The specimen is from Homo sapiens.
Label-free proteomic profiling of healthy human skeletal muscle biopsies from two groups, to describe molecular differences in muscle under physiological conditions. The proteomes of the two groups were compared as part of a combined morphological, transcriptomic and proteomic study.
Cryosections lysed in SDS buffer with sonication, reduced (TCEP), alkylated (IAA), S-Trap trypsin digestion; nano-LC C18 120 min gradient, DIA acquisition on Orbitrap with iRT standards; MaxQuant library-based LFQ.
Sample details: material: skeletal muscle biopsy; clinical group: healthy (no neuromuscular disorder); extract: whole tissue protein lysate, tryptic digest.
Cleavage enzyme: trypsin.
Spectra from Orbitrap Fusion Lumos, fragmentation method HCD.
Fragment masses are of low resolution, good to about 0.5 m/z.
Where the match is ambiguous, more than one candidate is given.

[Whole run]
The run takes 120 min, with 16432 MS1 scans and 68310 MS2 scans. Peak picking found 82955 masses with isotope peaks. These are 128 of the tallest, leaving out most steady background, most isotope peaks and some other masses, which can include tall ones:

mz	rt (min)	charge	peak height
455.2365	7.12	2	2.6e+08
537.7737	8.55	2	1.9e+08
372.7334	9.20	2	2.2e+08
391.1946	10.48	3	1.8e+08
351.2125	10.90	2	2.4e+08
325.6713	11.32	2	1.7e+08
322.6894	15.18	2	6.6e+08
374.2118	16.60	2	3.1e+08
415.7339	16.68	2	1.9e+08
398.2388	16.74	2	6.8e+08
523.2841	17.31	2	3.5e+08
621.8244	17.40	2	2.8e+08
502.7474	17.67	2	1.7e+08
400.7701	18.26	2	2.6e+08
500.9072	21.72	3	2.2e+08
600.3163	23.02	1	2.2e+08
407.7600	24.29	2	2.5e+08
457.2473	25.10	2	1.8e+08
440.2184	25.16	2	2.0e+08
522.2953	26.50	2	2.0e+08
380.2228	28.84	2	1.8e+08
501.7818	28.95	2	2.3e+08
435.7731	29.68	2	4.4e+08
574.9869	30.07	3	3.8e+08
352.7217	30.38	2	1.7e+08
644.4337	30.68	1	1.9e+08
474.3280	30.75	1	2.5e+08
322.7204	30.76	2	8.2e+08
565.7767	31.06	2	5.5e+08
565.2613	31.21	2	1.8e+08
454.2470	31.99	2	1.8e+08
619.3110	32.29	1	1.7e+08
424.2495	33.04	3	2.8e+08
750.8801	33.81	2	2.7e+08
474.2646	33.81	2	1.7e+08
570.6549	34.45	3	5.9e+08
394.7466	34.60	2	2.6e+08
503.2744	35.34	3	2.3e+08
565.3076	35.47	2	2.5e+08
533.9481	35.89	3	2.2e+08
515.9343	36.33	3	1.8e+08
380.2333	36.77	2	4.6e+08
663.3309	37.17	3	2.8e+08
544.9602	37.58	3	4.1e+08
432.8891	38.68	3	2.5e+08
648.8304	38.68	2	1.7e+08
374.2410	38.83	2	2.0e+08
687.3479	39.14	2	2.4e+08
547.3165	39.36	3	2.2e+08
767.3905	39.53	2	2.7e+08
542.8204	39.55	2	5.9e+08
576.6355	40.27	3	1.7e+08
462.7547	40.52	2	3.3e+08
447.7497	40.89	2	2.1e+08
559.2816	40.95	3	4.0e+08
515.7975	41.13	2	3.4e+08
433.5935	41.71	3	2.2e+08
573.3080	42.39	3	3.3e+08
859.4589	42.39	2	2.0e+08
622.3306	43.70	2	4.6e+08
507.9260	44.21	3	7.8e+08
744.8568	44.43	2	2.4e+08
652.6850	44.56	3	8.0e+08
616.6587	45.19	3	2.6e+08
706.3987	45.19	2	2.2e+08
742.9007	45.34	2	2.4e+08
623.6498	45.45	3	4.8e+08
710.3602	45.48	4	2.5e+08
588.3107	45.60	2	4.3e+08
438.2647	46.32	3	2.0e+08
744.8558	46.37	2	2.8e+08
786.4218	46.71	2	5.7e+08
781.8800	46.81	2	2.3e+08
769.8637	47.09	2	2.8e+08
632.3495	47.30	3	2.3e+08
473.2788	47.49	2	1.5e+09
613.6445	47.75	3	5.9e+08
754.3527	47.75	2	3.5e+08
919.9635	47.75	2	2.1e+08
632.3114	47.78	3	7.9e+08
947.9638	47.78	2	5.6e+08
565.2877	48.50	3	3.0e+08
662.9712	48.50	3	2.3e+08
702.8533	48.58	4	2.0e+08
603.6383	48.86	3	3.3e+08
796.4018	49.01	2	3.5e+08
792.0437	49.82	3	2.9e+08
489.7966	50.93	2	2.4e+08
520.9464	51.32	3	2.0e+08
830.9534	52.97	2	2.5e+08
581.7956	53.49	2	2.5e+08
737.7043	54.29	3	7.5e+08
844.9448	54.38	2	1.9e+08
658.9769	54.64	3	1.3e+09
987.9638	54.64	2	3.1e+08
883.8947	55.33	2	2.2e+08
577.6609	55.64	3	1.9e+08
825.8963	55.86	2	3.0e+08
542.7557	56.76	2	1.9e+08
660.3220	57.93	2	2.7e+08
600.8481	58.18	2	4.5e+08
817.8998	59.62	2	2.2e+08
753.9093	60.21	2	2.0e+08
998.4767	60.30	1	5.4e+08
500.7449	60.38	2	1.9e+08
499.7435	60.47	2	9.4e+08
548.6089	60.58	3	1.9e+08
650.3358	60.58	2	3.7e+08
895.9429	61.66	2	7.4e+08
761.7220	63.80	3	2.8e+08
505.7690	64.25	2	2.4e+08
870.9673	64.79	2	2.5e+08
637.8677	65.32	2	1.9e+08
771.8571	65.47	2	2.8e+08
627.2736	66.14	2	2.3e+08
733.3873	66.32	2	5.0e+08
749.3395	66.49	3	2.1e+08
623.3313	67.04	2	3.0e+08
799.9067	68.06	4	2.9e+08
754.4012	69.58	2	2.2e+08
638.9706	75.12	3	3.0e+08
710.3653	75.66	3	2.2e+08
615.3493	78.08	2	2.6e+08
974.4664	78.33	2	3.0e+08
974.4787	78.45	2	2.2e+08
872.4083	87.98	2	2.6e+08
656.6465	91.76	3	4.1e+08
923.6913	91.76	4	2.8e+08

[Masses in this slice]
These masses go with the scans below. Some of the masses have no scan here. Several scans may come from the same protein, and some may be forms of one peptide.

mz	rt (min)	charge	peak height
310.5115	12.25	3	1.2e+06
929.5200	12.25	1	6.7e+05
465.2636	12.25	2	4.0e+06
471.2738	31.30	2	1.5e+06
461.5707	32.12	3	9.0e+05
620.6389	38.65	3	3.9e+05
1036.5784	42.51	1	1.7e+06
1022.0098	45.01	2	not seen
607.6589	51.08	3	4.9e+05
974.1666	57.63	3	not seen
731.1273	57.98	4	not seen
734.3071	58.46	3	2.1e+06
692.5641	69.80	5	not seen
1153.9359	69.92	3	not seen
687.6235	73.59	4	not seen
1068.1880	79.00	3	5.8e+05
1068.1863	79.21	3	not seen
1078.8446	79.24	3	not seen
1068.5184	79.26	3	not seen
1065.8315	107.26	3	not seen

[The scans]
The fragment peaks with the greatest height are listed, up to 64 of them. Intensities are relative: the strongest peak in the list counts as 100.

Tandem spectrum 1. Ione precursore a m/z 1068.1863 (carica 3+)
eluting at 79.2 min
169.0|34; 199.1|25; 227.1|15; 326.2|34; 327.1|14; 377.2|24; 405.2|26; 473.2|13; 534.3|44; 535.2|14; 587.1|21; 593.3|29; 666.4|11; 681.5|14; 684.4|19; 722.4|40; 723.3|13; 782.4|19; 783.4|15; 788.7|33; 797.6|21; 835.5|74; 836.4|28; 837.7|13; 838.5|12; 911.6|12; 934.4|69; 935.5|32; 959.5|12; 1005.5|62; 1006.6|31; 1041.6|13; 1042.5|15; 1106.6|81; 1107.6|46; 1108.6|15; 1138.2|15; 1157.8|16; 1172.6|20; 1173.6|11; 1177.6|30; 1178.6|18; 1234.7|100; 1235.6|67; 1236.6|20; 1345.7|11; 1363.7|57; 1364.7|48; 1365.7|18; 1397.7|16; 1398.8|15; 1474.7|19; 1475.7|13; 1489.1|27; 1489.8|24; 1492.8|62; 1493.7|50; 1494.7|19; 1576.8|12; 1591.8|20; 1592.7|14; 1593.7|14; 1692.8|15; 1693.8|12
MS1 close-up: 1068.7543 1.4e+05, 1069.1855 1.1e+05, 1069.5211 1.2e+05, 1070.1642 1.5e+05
ID: EPPVEFTKPLEDQTVEEGATAVLECEVSR
Confidence in the match: 90%
Fragment matches:
* 593.3 = y5
* 722.4 = y6
* 835.5 = y7
* 934.4 = y8
* 1005.5 = y9
* 1106.6 = y10
* 1177.6 = y11
* 1234.7 = y12
* 1363.7 = y13
* 1492.8 = y14
* 1591.8 = y15
* 1692.8 = y16
* 1138.2 = y21(2+)
* 1489.1 = y27(2+)
* 227.1 = b2
* 473.2 = y4-NH3
* 1345.7 = y13-H2O
* 1474.7 = y14-H2O
* 959.5 = y18-H2O(2+)
* 405.2 = b4-H2O
* 534.3 = b5-H2O
* 782.4 = b7-H2O
* 797.6 = b14-H2O(2+)
* 199.1 = a2
* 535.2 = b5-H2O isotope
* 723.3 = y6 isotope
* 836.4 = y7 isotope
* 935.5 = y8 isotope
* 1006.6 = y9 isotope
* 1107.6 = y10 isotope
* 1178.6 = y11 isotope
* 1235.6 = y12 isotope
* 1364.7 = y13 isotope
* 1475.7 = y14-H2O isotope
* 1493.7 = y14 isotope
* 1592.7 = y15 isotope
* 1693.8 = y16 isotope

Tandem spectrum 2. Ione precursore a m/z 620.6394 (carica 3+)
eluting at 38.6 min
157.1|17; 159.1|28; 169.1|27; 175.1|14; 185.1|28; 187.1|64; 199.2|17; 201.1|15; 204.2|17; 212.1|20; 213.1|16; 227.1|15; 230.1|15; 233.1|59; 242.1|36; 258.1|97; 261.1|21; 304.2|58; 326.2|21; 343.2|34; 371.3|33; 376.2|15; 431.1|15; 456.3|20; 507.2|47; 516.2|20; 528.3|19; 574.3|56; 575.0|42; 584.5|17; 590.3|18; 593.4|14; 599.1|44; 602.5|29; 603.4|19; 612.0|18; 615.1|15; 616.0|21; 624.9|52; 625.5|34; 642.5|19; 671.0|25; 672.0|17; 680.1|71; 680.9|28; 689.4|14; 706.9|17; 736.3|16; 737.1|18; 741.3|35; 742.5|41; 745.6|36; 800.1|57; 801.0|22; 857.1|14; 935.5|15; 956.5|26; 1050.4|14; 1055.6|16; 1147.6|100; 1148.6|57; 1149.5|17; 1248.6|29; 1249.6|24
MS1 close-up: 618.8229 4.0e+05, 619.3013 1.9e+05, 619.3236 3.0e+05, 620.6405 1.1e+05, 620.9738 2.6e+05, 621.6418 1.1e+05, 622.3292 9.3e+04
ID: GEALLQTPDCEIKEEGK
Confidence in the match: 90%
Fragment matches:
* 204.2 = y2
* 590.3 = y5
* 935.5 = y8
* 1050.4 = y9
* 1147.6 = y10
* 574.3 = y10(2+)
* 1248.6 = y11
* 624.9 = y11(2+)
* 745.6 = y13(2+)
* 187.1 = b2
* 258.1 = b3
* 371.3 = b4
* 616.0 = y11-H2O(2+)
* 169.1 = b2-H2O
* 159.1 = a2
* 230.1 = a3
* 456.3 = a5
* 1148.6 = y10 isotope
* 1249.6 = y11 isotope

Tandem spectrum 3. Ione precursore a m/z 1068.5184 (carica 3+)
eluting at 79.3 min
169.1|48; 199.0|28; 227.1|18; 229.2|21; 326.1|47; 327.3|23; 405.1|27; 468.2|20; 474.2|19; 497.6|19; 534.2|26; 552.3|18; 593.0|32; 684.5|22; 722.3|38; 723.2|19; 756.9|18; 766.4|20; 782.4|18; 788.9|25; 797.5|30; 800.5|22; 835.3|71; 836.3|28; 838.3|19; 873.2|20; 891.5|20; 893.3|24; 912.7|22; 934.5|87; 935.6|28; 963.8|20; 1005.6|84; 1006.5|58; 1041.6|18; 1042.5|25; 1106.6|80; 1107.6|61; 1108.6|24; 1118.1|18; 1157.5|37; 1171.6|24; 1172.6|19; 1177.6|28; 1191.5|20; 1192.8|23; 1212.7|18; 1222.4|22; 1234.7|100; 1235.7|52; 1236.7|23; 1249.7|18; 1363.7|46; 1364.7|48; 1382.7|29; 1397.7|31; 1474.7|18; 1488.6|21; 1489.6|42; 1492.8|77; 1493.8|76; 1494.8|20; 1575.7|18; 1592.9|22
ID: EPPVEFTKPLEDQTVEEGATAVLECEVSR selected as M+1
Confidence in the match: 85%
Next best: EPPVEFTKPLEDQ[+0.9840]TVEEGATAVLECEVSR 5%
Fragment matches for the leading candidate:
* 722.3 = y6
* 835.3 = y7
* 934.5 = y8
* 1005.6 = y9
* 1106.6 = y10
* 1177.6 = y11
* 1234.7 = y12
* 1363.7 = y13
* 1492.8 = y14
* 1488.6 = y27(2+)
* 227.1 = b2
* 552.3 = b5
* 800.5 = b7
* 1382.7 = b12
* 1474.7 = y14-H2O
* 782.4 = b7-H2O
* 1249.7 = b11-H2O
* 1364.7 = b12-H2O
* 797.5 = b14-H2O(2+)
* 199.0 = a2
* 723.2 = y6 isotope
* 836.3 = y7 isotope
* 935.6 = y8 isotope
* 1006.5 = y9 isotope
* 1107.6 = y10 isotope
* 1235.7 = y12 isotope
* 1493.8 = y14 isotope

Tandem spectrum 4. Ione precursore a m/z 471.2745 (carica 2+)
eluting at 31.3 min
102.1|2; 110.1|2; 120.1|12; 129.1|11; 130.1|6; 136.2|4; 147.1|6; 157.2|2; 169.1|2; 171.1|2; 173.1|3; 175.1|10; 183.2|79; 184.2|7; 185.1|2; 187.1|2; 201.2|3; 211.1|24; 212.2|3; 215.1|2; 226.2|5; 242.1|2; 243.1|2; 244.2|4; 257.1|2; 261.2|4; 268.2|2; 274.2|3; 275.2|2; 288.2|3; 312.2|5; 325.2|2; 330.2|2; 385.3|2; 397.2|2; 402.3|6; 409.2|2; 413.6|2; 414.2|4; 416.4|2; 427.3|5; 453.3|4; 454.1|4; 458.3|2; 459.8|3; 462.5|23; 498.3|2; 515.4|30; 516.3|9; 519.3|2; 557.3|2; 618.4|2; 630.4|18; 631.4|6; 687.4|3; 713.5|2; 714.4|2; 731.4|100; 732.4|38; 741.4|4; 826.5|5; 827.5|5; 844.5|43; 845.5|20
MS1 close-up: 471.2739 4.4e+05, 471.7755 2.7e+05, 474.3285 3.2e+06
ID: PLTDLQVR
Confidence in the match: 99%
Fragment matches:
* 175.1 = y1
* 274.2 = y2
* 402.3 = y3
* 515.4 = y4
* 630.4 = y5
* 731.4 = y6
* 844.5 = y7
* 211.1 = b2
* 312.2 = b3
* 427.3 = b4
* 157.2 = y1-H2O
* 257.1 = y2-NH3
* 385.3 = y3-NH3
* 713.5 = y6-H2O
* 714.4 = y6-NH3
* 826.5 = y7-H2O
* 409.2 = b4-H2O
* 183.2 = a2
* 462.5 = p-H2O(2+)
* 516.3 = y4 isotope
* 631.4 = y5 isotope
* 732.4 = y6 isotope
* 845.5 = y7 isotope

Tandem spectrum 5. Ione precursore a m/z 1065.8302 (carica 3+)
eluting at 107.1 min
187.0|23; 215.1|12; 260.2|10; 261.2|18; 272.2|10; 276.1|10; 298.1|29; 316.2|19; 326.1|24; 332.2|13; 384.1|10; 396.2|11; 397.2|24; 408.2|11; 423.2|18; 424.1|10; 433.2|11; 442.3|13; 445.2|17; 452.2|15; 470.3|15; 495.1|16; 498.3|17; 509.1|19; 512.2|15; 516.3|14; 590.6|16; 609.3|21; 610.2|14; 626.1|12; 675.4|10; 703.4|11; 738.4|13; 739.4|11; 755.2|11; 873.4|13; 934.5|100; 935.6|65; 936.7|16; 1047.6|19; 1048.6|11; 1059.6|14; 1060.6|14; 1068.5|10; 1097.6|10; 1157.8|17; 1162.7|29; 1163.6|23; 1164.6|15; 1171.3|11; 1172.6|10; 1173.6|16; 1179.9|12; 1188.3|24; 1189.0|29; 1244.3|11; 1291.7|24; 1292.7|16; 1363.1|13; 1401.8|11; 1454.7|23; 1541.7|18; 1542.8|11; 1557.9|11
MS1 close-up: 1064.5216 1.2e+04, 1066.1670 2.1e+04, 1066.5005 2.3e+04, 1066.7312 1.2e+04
ID: DVTVTAGETATFDCELSYEDIPVEWYLK selected as M+1
Confidence in the match: 90%
Fragment matches:
* 260.2 = y2
* 423.2 = y3
* 609.3 = y4
* 738.4 = y5
* 934.5 = y7
* 1047.6 = y8
* 1162.7 = y9
* 1291.7 = y10
* 1454.7 = y11
* 1541.7 = y12
* 215.1 = b2
* 316.2 = b3
* 516.3 = b5
* 298.1 = b3-H2O
* 397.2 = b4-H2O
* 498.3 = b5-H2O
* 187.0 = a2
* 1059.6 = p-H2O(3+)
* 935.6 = y7 isotope
* 1048.6 = y8 isotope
* 1163.6 = y9 isotope
* 1292.7 = y10 isotope
* 1542.8 = y12 isotope

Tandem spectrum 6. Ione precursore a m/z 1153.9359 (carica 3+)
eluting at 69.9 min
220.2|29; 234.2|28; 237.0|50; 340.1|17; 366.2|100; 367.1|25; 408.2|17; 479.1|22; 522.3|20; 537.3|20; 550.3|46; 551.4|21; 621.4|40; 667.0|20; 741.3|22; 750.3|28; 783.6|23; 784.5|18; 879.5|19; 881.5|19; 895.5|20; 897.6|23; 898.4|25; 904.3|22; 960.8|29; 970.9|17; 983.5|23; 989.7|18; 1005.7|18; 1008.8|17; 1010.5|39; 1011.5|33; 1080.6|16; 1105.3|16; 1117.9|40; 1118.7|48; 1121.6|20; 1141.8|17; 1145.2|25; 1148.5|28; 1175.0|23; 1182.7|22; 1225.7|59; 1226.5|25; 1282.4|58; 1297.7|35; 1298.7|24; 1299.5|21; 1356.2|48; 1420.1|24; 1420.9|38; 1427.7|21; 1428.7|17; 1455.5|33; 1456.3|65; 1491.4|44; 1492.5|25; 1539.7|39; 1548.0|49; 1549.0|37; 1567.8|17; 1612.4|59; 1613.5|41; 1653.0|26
ID: VHELAAEFISKPQN[+0.9840]LEILEGEKAEFVCSISK
Confidence in the match: 45%
Next best: VHELAAEFISKPQ[+0.9840]NLEILEGEKAEFVCSISK 20%; VHELAAEFISKPQNLEILEGEKAEFVCSISK selected as M+1 15%
Fragment matches for the leading candidate:
* 234.2 = y2
* 537.3 = y5
* 983.5 = y9
* 1297.7 = y12
* 1539.7 = y14
* 1653.0 = y15
* 1005.7 = y18(2+)
* 1117.9 = y20(2+)
* 1282.4 = y23(2+)
* 1420.1 = y25(2+)
* 1455.5 = y26(2+)
* 970.9 = y26(3+)
* 1491.4 = y27(2+)
* 1548.0 = y28(2+)
* 1612.4 = y29(2+)
* 237.0 = b2
* 366.2 = b3
* 550.3 = b5
* 621.4 = b6
* 750.3 = b7
* 897.6 = b8
* 1010.5 = b9
* 1175.0 = b21(2+)
* 1105.3 = b30(3+)
* 879.5 = b8-H2O
* 1008.8 = b18-H2O(2+)
* 522.3 = a5
* 783.6 = b14(2+) or y7
* 895.5 = y8-NH3 or b16-H2O(2+)
* 904.3 = b16(2+) or y24(3+)
* 1225.7 = b11 or y22(2+)
* 367.1 = b3 isotope
* 551.4 = b5 isotope
* 1298.7 = y12 isotope

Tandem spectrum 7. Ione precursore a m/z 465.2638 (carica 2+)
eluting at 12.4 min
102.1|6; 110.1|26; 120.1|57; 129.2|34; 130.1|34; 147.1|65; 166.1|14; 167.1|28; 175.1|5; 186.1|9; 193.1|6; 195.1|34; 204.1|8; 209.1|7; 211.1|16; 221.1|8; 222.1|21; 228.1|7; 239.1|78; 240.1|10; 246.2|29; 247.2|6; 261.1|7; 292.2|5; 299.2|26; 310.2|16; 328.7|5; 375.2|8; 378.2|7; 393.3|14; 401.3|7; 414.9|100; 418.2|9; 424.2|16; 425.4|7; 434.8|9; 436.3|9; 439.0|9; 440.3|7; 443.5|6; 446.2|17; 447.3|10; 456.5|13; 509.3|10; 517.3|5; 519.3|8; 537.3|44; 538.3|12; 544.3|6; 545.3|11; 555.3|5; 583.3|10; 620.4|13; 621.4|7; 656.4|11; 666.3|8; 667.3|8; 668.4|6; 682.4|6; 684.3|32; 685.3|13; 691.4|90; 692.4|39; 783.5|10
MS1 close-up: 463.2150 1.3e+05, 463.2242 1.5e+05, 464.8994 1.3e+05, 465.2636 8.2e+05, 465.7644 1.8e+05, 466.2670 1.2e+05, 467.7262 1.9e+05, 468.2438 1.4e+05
ID: THANLFVK
Confidence in the match: 99%
Fragment matches:
* 147.1 = y1
* 246.2 = y2
* 393.3 = y3
* 620.4 = y5
* 691.4 = y6
* 414.9 = y7(2+)
* 239.1 = b2
* 310.2 = b3
* 424.2 = b4
* 537.3 = b5
* 684.3 = b6
* 783.5 = b7
* 129.2 = y1-H2O
* 228.1 = y2-H2O
* 375.2 = y3-H2O
* 221.1 = b2-H2O
* 292.2 = b3-H2O
* 519.3 = b5-H2O
* 666.3 = b6-H2O
* 211.1 = a2
* 509.3 = a5
* 656.4 = a6
* 456.5 = p-H2O(2+)
* 110.1 = Imm-H
* 120.1 = Imm-F
* 538.3 = b5 isotope
* 685.3 = b6 isotope
* 692.4 = y6 isotope

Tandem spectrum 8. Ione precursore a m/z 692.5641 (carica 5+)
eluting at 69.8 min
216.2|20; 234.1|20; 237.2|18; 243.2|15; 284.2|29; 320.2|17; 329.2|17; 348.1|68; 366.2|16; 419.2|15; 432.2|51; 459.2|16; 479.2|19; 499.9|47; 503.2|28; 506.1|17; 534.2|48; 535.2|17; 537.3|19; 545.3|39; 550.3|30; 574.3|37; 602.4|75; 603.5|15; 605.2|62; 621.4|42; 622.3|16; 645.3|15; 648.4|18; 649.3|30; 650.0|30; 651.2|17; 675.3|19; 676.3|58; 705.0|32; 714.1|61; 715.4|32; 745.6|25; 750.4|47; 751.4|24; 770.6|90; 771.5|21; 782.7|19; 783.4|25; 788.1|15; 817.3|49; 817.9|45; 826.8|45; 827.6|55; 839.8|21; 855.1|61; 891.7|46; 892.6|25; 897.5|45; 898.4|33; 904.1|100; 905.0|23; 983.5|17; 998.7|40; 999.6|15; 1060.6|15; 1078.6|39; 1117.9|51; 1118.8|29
ID: VHELAAEFISKPQNLEILEGEKAEFVCSISK
Confidence in the match: 90%
Fragment matches:
* 234.1 = y2
* 537.3 = y5
* 783.4 = y7
* 983.5 = y9
* 714.1 = y13(2+)
* 770.6 = y14(2+)
* 826.8 = y15(2+)
* 891.7 = y16(2+)
* 1117.9 = y20(2+)
* 745.6 = y20(3+)
* 817.3 = y22(3+)
* 855.1 = y23(3+)
* 237.2 = b2
* 366.2 = b3
* 479.2 = b4
* 550.3 = b5
* 621.4 = b6
* 750.4 = b7
* 897.5 = b8
* 506.1 = b9(2+)
* 839.8 = b15(2+)
* 216.2 = y2-H2O
* 329.2 = y3-H2O
* 904.1 = b16(2+) or y24(3+)
* 622.3 = b6 isotope
* 751.4 = b7 isotope

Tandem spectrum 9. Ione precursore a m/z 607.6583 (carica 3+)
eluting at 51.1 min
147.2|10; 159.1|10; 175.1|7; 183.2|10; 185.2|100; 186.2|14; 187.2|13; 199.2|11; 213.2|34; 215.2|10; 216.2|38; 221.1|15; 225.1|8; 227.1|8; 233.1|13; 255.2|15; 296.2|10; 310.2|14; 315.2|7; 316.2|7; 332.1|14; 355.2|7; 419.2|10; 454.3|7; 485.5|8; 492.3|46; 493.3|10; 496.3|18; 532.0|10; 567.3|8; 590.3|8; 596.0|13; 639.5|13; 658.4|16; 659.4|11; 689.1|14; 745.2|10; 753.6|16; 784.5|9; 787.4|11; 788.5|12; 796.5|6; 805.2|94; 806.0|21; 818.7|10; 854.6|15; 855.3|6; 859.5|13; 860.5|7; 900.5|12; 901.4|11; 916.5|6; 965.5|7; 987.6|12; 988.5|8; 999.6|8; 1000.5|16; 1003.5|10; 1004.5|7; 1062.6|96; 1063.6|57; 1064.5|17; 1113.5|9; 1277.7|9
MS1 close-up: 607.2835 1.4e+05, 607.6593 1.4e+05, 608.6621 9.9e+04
ID: LVCEVSKPGAEVIWYK
Confidence in the match: 90%
Fragment matches:
* 147.2 = y1
* 310.2 = y2
* 496.3 = y3
* 419.2 = y6(2+)
* 965.5 = y8
* 1062.6 = y9
* 532.0 = y9(2+)
* 596.0 = y10(2+)
* 1277.7 = y11
* 639.5 = y11(2+)
* 689.1 = y12(2+)
* 753.6 = y13(2+)
* 805.2 = y14(2+)
* 854.6 = y15(2+)
* 213.2 = b2
* 1113.5 = b11
* 185.2 = a2
* 159.1 = Imm-W
* 1063.6 = y9 isotope

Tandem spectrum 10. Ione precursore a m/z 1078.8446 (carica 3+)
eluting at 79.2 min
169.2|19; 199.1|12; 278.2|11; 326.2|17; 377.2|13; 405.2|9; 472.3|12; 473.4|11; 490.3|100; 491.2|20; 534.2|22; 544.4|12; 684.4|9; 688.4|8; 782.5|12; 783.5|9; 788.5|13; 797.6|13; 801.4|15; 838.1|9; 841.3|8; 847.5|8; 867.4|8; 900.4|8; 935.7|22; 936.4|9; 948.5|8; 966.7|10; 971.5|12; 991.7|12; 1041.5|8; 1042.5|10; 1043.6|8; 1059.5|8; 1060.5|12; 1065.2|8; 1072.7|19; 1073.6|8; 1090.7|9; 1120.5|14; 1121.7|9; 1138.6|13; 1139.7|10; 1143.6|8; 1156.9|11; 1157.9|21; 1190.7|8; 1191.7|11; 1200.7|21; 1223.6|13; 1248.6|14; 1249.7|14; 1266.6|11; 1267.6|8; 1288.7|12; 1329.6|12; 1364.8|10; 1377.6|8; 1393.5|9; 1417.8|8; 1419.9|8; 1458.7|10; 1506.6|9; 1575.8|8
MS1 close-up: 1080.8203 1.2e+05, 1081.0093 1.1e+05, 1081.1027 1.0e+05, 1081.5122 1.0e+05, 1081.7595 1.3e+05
ID: EPPVEFTKPLEDQTVEEGATAVLEC[+31.9898]EVSR
Confidence in the match: 35%
Fragment matches:
* 490.3 = y4
* 867.4 = y7
* 966.7 = y8
* 1266.6 = y12
* 472.3 = y4-H2O
* 948.5 = y8-H2O
* 1248.6 = y12-H2O
* 1377.6 = y13-H2O
* 405.2 = b4-H2O
* 534.2 = b5-H2O
* 782.5 = b7-H2O
* 797.6 = b14-H2O(2+)
* 1090.7 = b20-H2O(2+)
* 199.1 = a2
* 900.4 = a8
* 1120.5 = y10-H2O or b10-H2O
* 1138.6 = y10 or b10
* 1249.7 = b11-H2O or y12-NH3
* 491.2 = y4 isotope

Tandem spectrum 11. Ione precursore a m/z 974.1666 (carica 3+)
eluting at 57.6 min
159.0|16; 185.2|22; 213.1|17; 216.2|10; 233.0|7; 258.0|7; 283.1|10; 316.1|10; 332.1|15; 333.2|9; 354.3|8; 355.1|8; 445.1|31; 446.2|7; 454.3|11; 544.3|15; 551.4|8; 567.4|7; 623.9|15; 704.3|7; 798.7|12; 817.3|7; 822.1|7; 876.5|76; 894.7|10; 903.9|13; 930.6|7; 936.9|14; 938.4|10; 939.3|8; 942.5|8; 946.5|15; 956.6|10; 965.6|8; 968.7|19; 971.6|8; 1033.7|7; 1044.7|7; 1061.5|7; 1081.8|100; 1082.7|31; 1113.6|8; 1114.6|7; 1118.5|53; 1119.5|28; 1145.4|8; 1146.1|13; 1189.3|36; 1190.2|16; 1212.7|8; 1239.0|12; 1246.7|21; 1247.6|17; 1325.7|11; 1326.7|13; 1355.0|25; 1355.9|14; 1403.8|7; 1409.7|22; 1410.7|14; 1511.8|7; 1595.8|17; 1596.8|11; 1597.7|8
Relative to scan 9, the neutral mass is about 1099.52 Da heavier. Shared peaks include that scan's b2 and b11. Shifted by that mass, divided by the ion's charge: that scan's y1 to 1246.7 (y11 here), y2 to 1409.7 (y12 here), y3 to 1595.8 (y13 here), y9(2+) to 1081.8 (y19(2+) here), y10(2+) to 1145.4 (y20(2+) here).
ID: LVCEVSKPGAEVIWYKGDEEIIETGR
Confidence in the match: 90%
Fragment matches:
* 333.2 = y3
* 817.3 = y7
* 946.5 = y8
* 1061.5 = y9
* 1118.5 = y10
* 1246.7 = y11
* 623.9 = y11(2+)
* 1409.7 = y12
* 1595.8 = y13
* 798.7 = y13(2+)
* 1081.8 = y19(2+)
* 1145.4 = y20(2+)
* 1189.3 = y21(2+)
* 1239.0 = y22(2+)
* 1355.0 = y24(2+)
* 936.9 = y25(3+)
* 213.1 = b2
* 445.1 = b4
* 544.3 = b5
* 1113.6 = b11
* 1212.7 = b12
* 1325.7 = b13
* 1511.8 = b14
* 930.6 = b17(2+)
* 185.2 = a2
* 159.0 = Imm-W
* 446.2 = b4 isotope
* 1119.5 = y10 isotope
* 1247.6 = y11 isotope
* 1410.7 = y12 isotope
* 1596.8 = y13 isotope

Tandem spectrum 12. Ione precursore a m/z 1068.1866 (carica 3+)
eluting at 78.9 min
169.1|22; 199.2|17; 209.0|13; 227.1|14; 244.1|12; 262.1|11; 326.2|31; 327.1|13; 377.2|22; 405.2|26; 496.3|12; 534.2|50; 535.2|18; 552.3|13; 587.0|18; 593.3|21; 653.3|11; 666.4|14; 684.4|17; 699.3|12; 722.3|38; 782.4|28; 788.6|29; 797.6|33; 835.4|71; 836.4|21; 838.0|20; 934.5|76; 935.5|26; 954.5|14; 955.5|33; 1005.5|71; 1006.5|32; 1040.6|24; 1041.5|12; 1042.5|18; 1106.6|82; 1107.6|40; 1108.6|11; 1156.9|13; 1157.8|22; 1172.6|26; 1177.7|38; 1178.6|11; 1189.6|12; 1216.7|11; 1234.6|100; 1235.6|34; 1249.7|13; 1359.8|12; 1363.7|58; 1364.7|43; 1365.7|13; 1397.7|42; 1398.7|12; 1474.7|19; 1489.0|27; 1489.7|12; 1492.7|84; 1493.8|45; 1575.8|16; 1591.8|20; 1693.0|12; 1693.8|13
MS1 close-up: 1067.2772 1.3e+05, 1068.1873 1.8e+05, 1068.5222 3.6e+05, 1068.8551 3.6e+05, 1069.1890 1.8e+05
The same precursor as scan 1 and at about the same time. Shared peaks include scan 1's y9, y10, y11, y12, y13, y14, y15 and y27(2+).
ID: EPPVEFTKPLEDQTVEEGATAVLECEVSR
Confidence in the match: 90%
Fragment matches:
* 262.1 = y2
* 593.3 = y5
* 722.3 = y6
* 835.4 = y7
* 934.5 = y8
* 1005.5 = y9
* 1106.6 = y10
* 1177.7 = y11
* 1234.6 = y12
* 1363.7 = y13
* 1492.7 = y14
* 1591.8 = y15
* 1489.0 = y27(2+)
* 227.1 = b2
* 552.3 = b5
* 699.3 = b6
* 244.1 = y2-H2O
* 1216.7 = y12-H2O
* 1474.7 = y14-H2O
* 838.0 = y16-H2O(2+)
* 209.0 = b2-H2O
* 405.2 = b4-H2O
* 534.2 = b5-H2O
* 782.4 = b7-H2O
* 1249.7 = b11-H2O
* 797.6 = b14-H2O(2+)
* 199.2 = a2
* 1693.0 = y16 or b15-H2O
* 535.2 = b5-H2O isotope
* 836.4 = y7 isotope
* 935.5 = y8 isotope
* 1006.5 = y9 isotope
* 1107.6 = y10 isotope
* 1178.6 = y11 isotope
* 1235.6 = y12 isotope
* 1364.7 = y13 isotope
* 1493.8 = y14 isotope

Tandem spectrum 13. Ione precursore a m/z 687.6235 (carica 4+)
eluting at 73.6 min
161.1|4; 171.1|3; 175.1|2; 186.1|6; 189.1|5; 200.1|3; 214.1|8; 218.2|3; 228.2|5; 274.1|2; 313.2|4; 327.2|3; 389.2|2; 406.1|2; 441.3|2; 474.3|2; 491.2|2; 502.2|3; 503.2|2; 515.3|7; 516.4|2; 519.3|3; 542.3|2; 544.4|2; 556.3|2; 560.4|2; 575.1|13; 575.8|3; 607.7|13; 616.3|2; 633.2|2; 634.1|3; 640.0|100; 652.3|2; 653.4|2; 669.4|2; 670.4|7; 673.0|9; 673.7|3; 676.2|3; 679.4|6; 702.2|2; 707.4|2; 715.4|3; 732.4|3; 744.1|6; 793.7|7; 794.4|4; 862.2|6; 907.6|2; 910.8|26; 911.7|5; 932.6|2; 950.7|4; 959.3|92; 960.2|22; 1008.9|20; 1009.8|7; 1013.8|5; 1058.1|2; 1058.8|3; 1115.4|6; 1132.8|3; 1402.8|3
ID: TSCNLNVVPPHVEFLRPLTDLQVR
Confidence in the match: 90%
Fragment matches:
* 175.1 = y1
* 515.3 = y4
* 679.4 = y11(2+)
* 793.7 = y13(2+)
* 862.2 = y14(2+)
* 575.1 = y14(3+)
* 910.8 = y15(2+)
* 607.7 = y15(3+)
* 959.3 = y16(2+)
* 640.0 = y16(3+)
* 673.0 = y17(3+)
* 1058.1 = y18(2+)
* 1115.4 = y19(2+)
* 189.1 = b2
* 406.1 = b4
* 519.3 = b5
* 633.2 = b6
* 732.4 = b7
* 171.1 = b2-H2O
* 502.2 = b5-NH3
* 616.3 = b6-NH3
* 715.4 = b7-NH3
* 161.1 = a2
* 1008.9 = y17(2+) or b18(2+)
* 516.4 = y4 isotope

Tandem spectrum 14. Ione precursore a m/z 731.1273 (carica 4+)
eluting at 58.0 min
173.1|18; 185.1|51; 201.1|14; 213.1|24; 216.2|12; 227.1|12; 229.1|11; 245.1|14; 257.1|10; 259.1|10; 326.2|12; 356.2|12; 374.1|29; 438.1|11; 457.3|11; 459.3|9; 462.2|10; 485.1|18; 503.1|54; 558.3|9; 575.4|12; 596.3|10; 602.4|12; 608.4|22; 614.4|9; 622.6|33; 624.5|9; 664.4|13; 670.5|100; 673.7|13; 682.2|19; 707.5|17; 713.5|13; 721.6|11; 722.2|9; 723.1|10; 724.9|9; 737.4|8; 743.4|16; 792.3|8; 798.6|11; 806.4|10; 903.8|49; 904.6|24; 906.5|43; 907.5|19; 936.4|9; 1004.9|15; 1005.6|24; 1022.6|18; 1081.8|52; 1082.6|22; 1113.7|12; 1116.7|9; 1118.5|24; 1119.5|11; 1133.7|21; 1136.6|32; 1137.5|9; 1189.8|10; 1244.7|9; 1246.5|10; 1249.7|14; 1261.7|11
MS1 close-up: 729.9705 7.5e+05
ID: LVCEVSKPGAEVIWYKGDEEIIETGR selected as M+1
Confidence in the match: 90%
Fragment matches:
* 462.2 = y4
* 575.4 = y5
* 1118.5 = y10
* 1246.5 = y11
* 798.6 = y13(2+)
* 1004.9 = y17(2+)
* 1081.8 = y19(2+)
* 721.6 = y19(3+)
* 903.8 = y24(3+)
* 213.1 = b2
* 457.3 = b9(2+)
* 1113.7 = b11
* 558.3 = y5-NH3
* 1136.6 = y20-H2O(2+)
* 185.1 = a2
* 670.5 = y17(3+) or y6-H2O
* 1119.5 = y10 isotope

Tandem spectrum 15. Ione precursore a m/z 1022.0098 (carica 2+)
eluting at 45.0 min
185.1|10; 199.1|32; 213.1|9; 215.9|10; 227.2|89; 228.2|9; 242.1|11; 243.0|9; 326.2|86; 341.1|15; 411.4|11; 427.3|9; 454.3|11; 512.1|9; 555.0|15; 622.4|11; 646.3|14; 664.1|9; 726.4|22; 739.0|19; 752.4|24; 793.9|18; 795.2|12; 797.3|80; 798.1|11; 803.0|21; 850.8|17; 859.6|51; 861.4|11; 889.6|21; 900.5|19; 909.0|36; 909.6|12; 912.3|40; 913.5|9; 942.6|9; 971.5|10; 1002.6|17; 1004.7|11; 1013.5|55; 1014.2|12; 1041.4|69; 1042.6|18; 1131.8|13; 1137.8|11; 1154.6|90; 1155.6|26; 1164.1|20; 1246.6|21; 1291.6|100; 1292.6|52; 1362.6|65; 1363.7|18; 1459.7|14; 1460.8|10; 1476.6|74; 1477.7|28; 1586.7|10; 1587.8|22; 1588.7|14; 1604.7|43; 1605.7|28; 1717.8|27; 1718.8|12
ID: ILVIQNAHLEDAGNYNCR
Confidence in the match: 90%
Fragment matches:
* 726.4 = y6
* 797.3 = y7
* 912.3 = y8
* 1041.4 = y9
* 1154.6 = y10
* 1291.6 = y11
* 646.3 = y11(2+)
* 1362.6 = y12
* 1476.6 = y13
* 739.0 = y13(2+)
* 1604.7 = y14
* 803.0 = y14(2+)
* 1717.8 = y15
* 859.6 = y15(2+)
* 909.0 = y16(2+)
* 227.2 = b2
* 326.2 = b3
* 752.4 = b7
* 889.6 = b8
* 1002.6 = b9
* 1131.8 = b10
* 1246.6 = b11
* 1459.7 = y13-NH3
* 1586.7 = y14-H2O
* 793.9 = y14-H2O(2+)
* 199.1 = a2
* 411.4 = a4
* 861.4 = a8
* 798.1 = y7 isotope
* 913.5 = y8 isotope
* 1042.6 = y9 isotope
* 1155.6 = y10 isotope
* 1292.6 = y11 isotope
* 1363.7 = y12 isotope
* 1460.8 = y13-NH3 isotope
* 1477.7 = y13 isotope
* 1605.7 = y14 isotope
* 1718.8 = y15 isotope

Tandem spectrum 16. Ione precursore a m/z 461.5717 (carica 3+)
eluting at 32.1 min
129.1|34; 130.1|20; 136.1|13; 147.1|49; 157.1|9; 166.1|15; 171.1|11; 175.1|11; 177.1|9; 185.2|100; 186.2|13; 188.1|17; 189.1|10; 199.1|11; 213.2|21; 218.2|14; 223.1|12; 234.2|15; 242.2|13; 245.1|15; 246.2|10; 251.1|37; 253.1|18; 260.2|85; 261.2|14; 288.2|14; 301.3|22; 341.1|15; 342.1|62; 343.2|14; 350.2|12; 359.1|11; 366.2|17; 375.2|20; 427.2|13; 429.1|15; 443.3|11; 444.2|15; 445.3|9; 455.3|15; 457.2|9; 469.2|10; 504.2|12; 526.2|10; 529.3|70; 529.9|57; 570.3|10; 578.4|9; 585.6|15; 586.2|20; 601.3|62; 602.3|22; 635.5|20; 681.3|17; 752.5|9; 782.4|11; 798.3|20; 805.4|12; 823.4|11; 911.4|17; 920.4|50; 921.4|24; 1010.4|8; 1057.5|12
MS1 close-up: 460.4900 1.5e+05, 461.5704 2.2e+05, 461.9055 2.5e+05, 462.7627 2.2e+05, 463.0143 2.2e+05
ID: LVIHDCTPEDIK
Confidence in the match: 90%
Fragment matches:
* 147.1 = y1
* 260.2 = y2
* 375.2 = y3
* 188.1 = y3(2+)
* 504.2 = y4
* 601.3 = y5
* 301.3 = y5(2+)
* 805.4 = y7
* 920.4 = y8
* 1057.5 = y9
* 529.3 = y9(2+)
* 635.5 = y11(2+)
* 213.2 = b2
* 578.4 = b5
* 681.3 = b6
* 341.1 = b6(2+)
* 782.4 = b7
* 129.1 = y1-H2O
* 242.2 = y2-H2O
* 185.2 = a2
* 602.3 = y5 isotope
* 921.4 = y8 isotope

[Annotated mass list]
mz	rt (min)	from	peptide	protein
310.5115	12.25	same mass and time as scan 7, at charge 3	THANLFVK	TTN
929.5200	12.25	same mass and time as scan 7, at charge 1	THANLFVK	TTN
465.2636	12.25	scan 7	THANLFVK	TTN
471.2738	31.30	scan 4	PLTDLQVR	TTN
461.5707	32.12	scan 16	LVIHDCTPEDIK	TTN
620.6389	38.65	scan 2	GEALLQTPDCEIKEEGK	TTN
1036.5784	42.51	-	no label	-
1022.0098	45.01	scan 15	ILVIQNAHLEDAGNYNCR	TTN
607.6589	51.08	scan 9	LVCEVSKPGAEVIWYK	TTN
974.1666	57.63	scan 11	LVCEVSKPGAEVIWYKGDEEIIETGR	TTN
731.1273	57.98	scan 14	LVCEVSKPGAEVIWYKGDEEIIETGR selected as M+1	TTN
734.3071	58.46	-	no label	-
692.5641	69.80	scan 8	VHELAAEFISKPQNLEILEGEKAEFVCSISK	TTN
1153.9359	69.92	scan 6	VHELAAEFISKPQN[+0.9840]LEILEGEKAEFVCSISK (only a guess)	TTN, if the peptide is right
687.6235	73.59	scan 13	TSCNLNVVPPHVEFLRPLTDLQVR	TTN
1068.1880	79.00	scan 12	EPPVEFTKPLEDQTVEEGATAVLECEVSR	TTN
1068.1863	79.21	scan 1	EPPVEFTKPLEDQTVEEGATAVLECEVSR	TTN
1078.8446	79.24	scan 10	EPPVEFTKPLEDQTVEEGATAVLEC[+31.9898]EVSR (only a guess)	TTN, if the peptide is right
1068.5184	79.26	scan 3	EPPVEFTKPLEDQTVEEGATAVLECEVSR selected as M+1	TTN
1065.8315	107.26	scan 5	DVTVTAGETATFDCELSYEDIPVEWYLK selected as M+1	TTN

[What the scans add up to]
- Scans 1, 2, 3, 4, 5, 7, 8, 9, 11, 12, 13, 14, 15 and 16: 11 peptides of Titin (TTN, Q8WZ42). These scans cover residues 13070-13086, 13131-13158, 13201-13237, 13268-13279, 13290-13313, 13409-13434, 13445-13462 and 13474-13504 of its 34350 residues. Scans 6 and 10 may belong here too.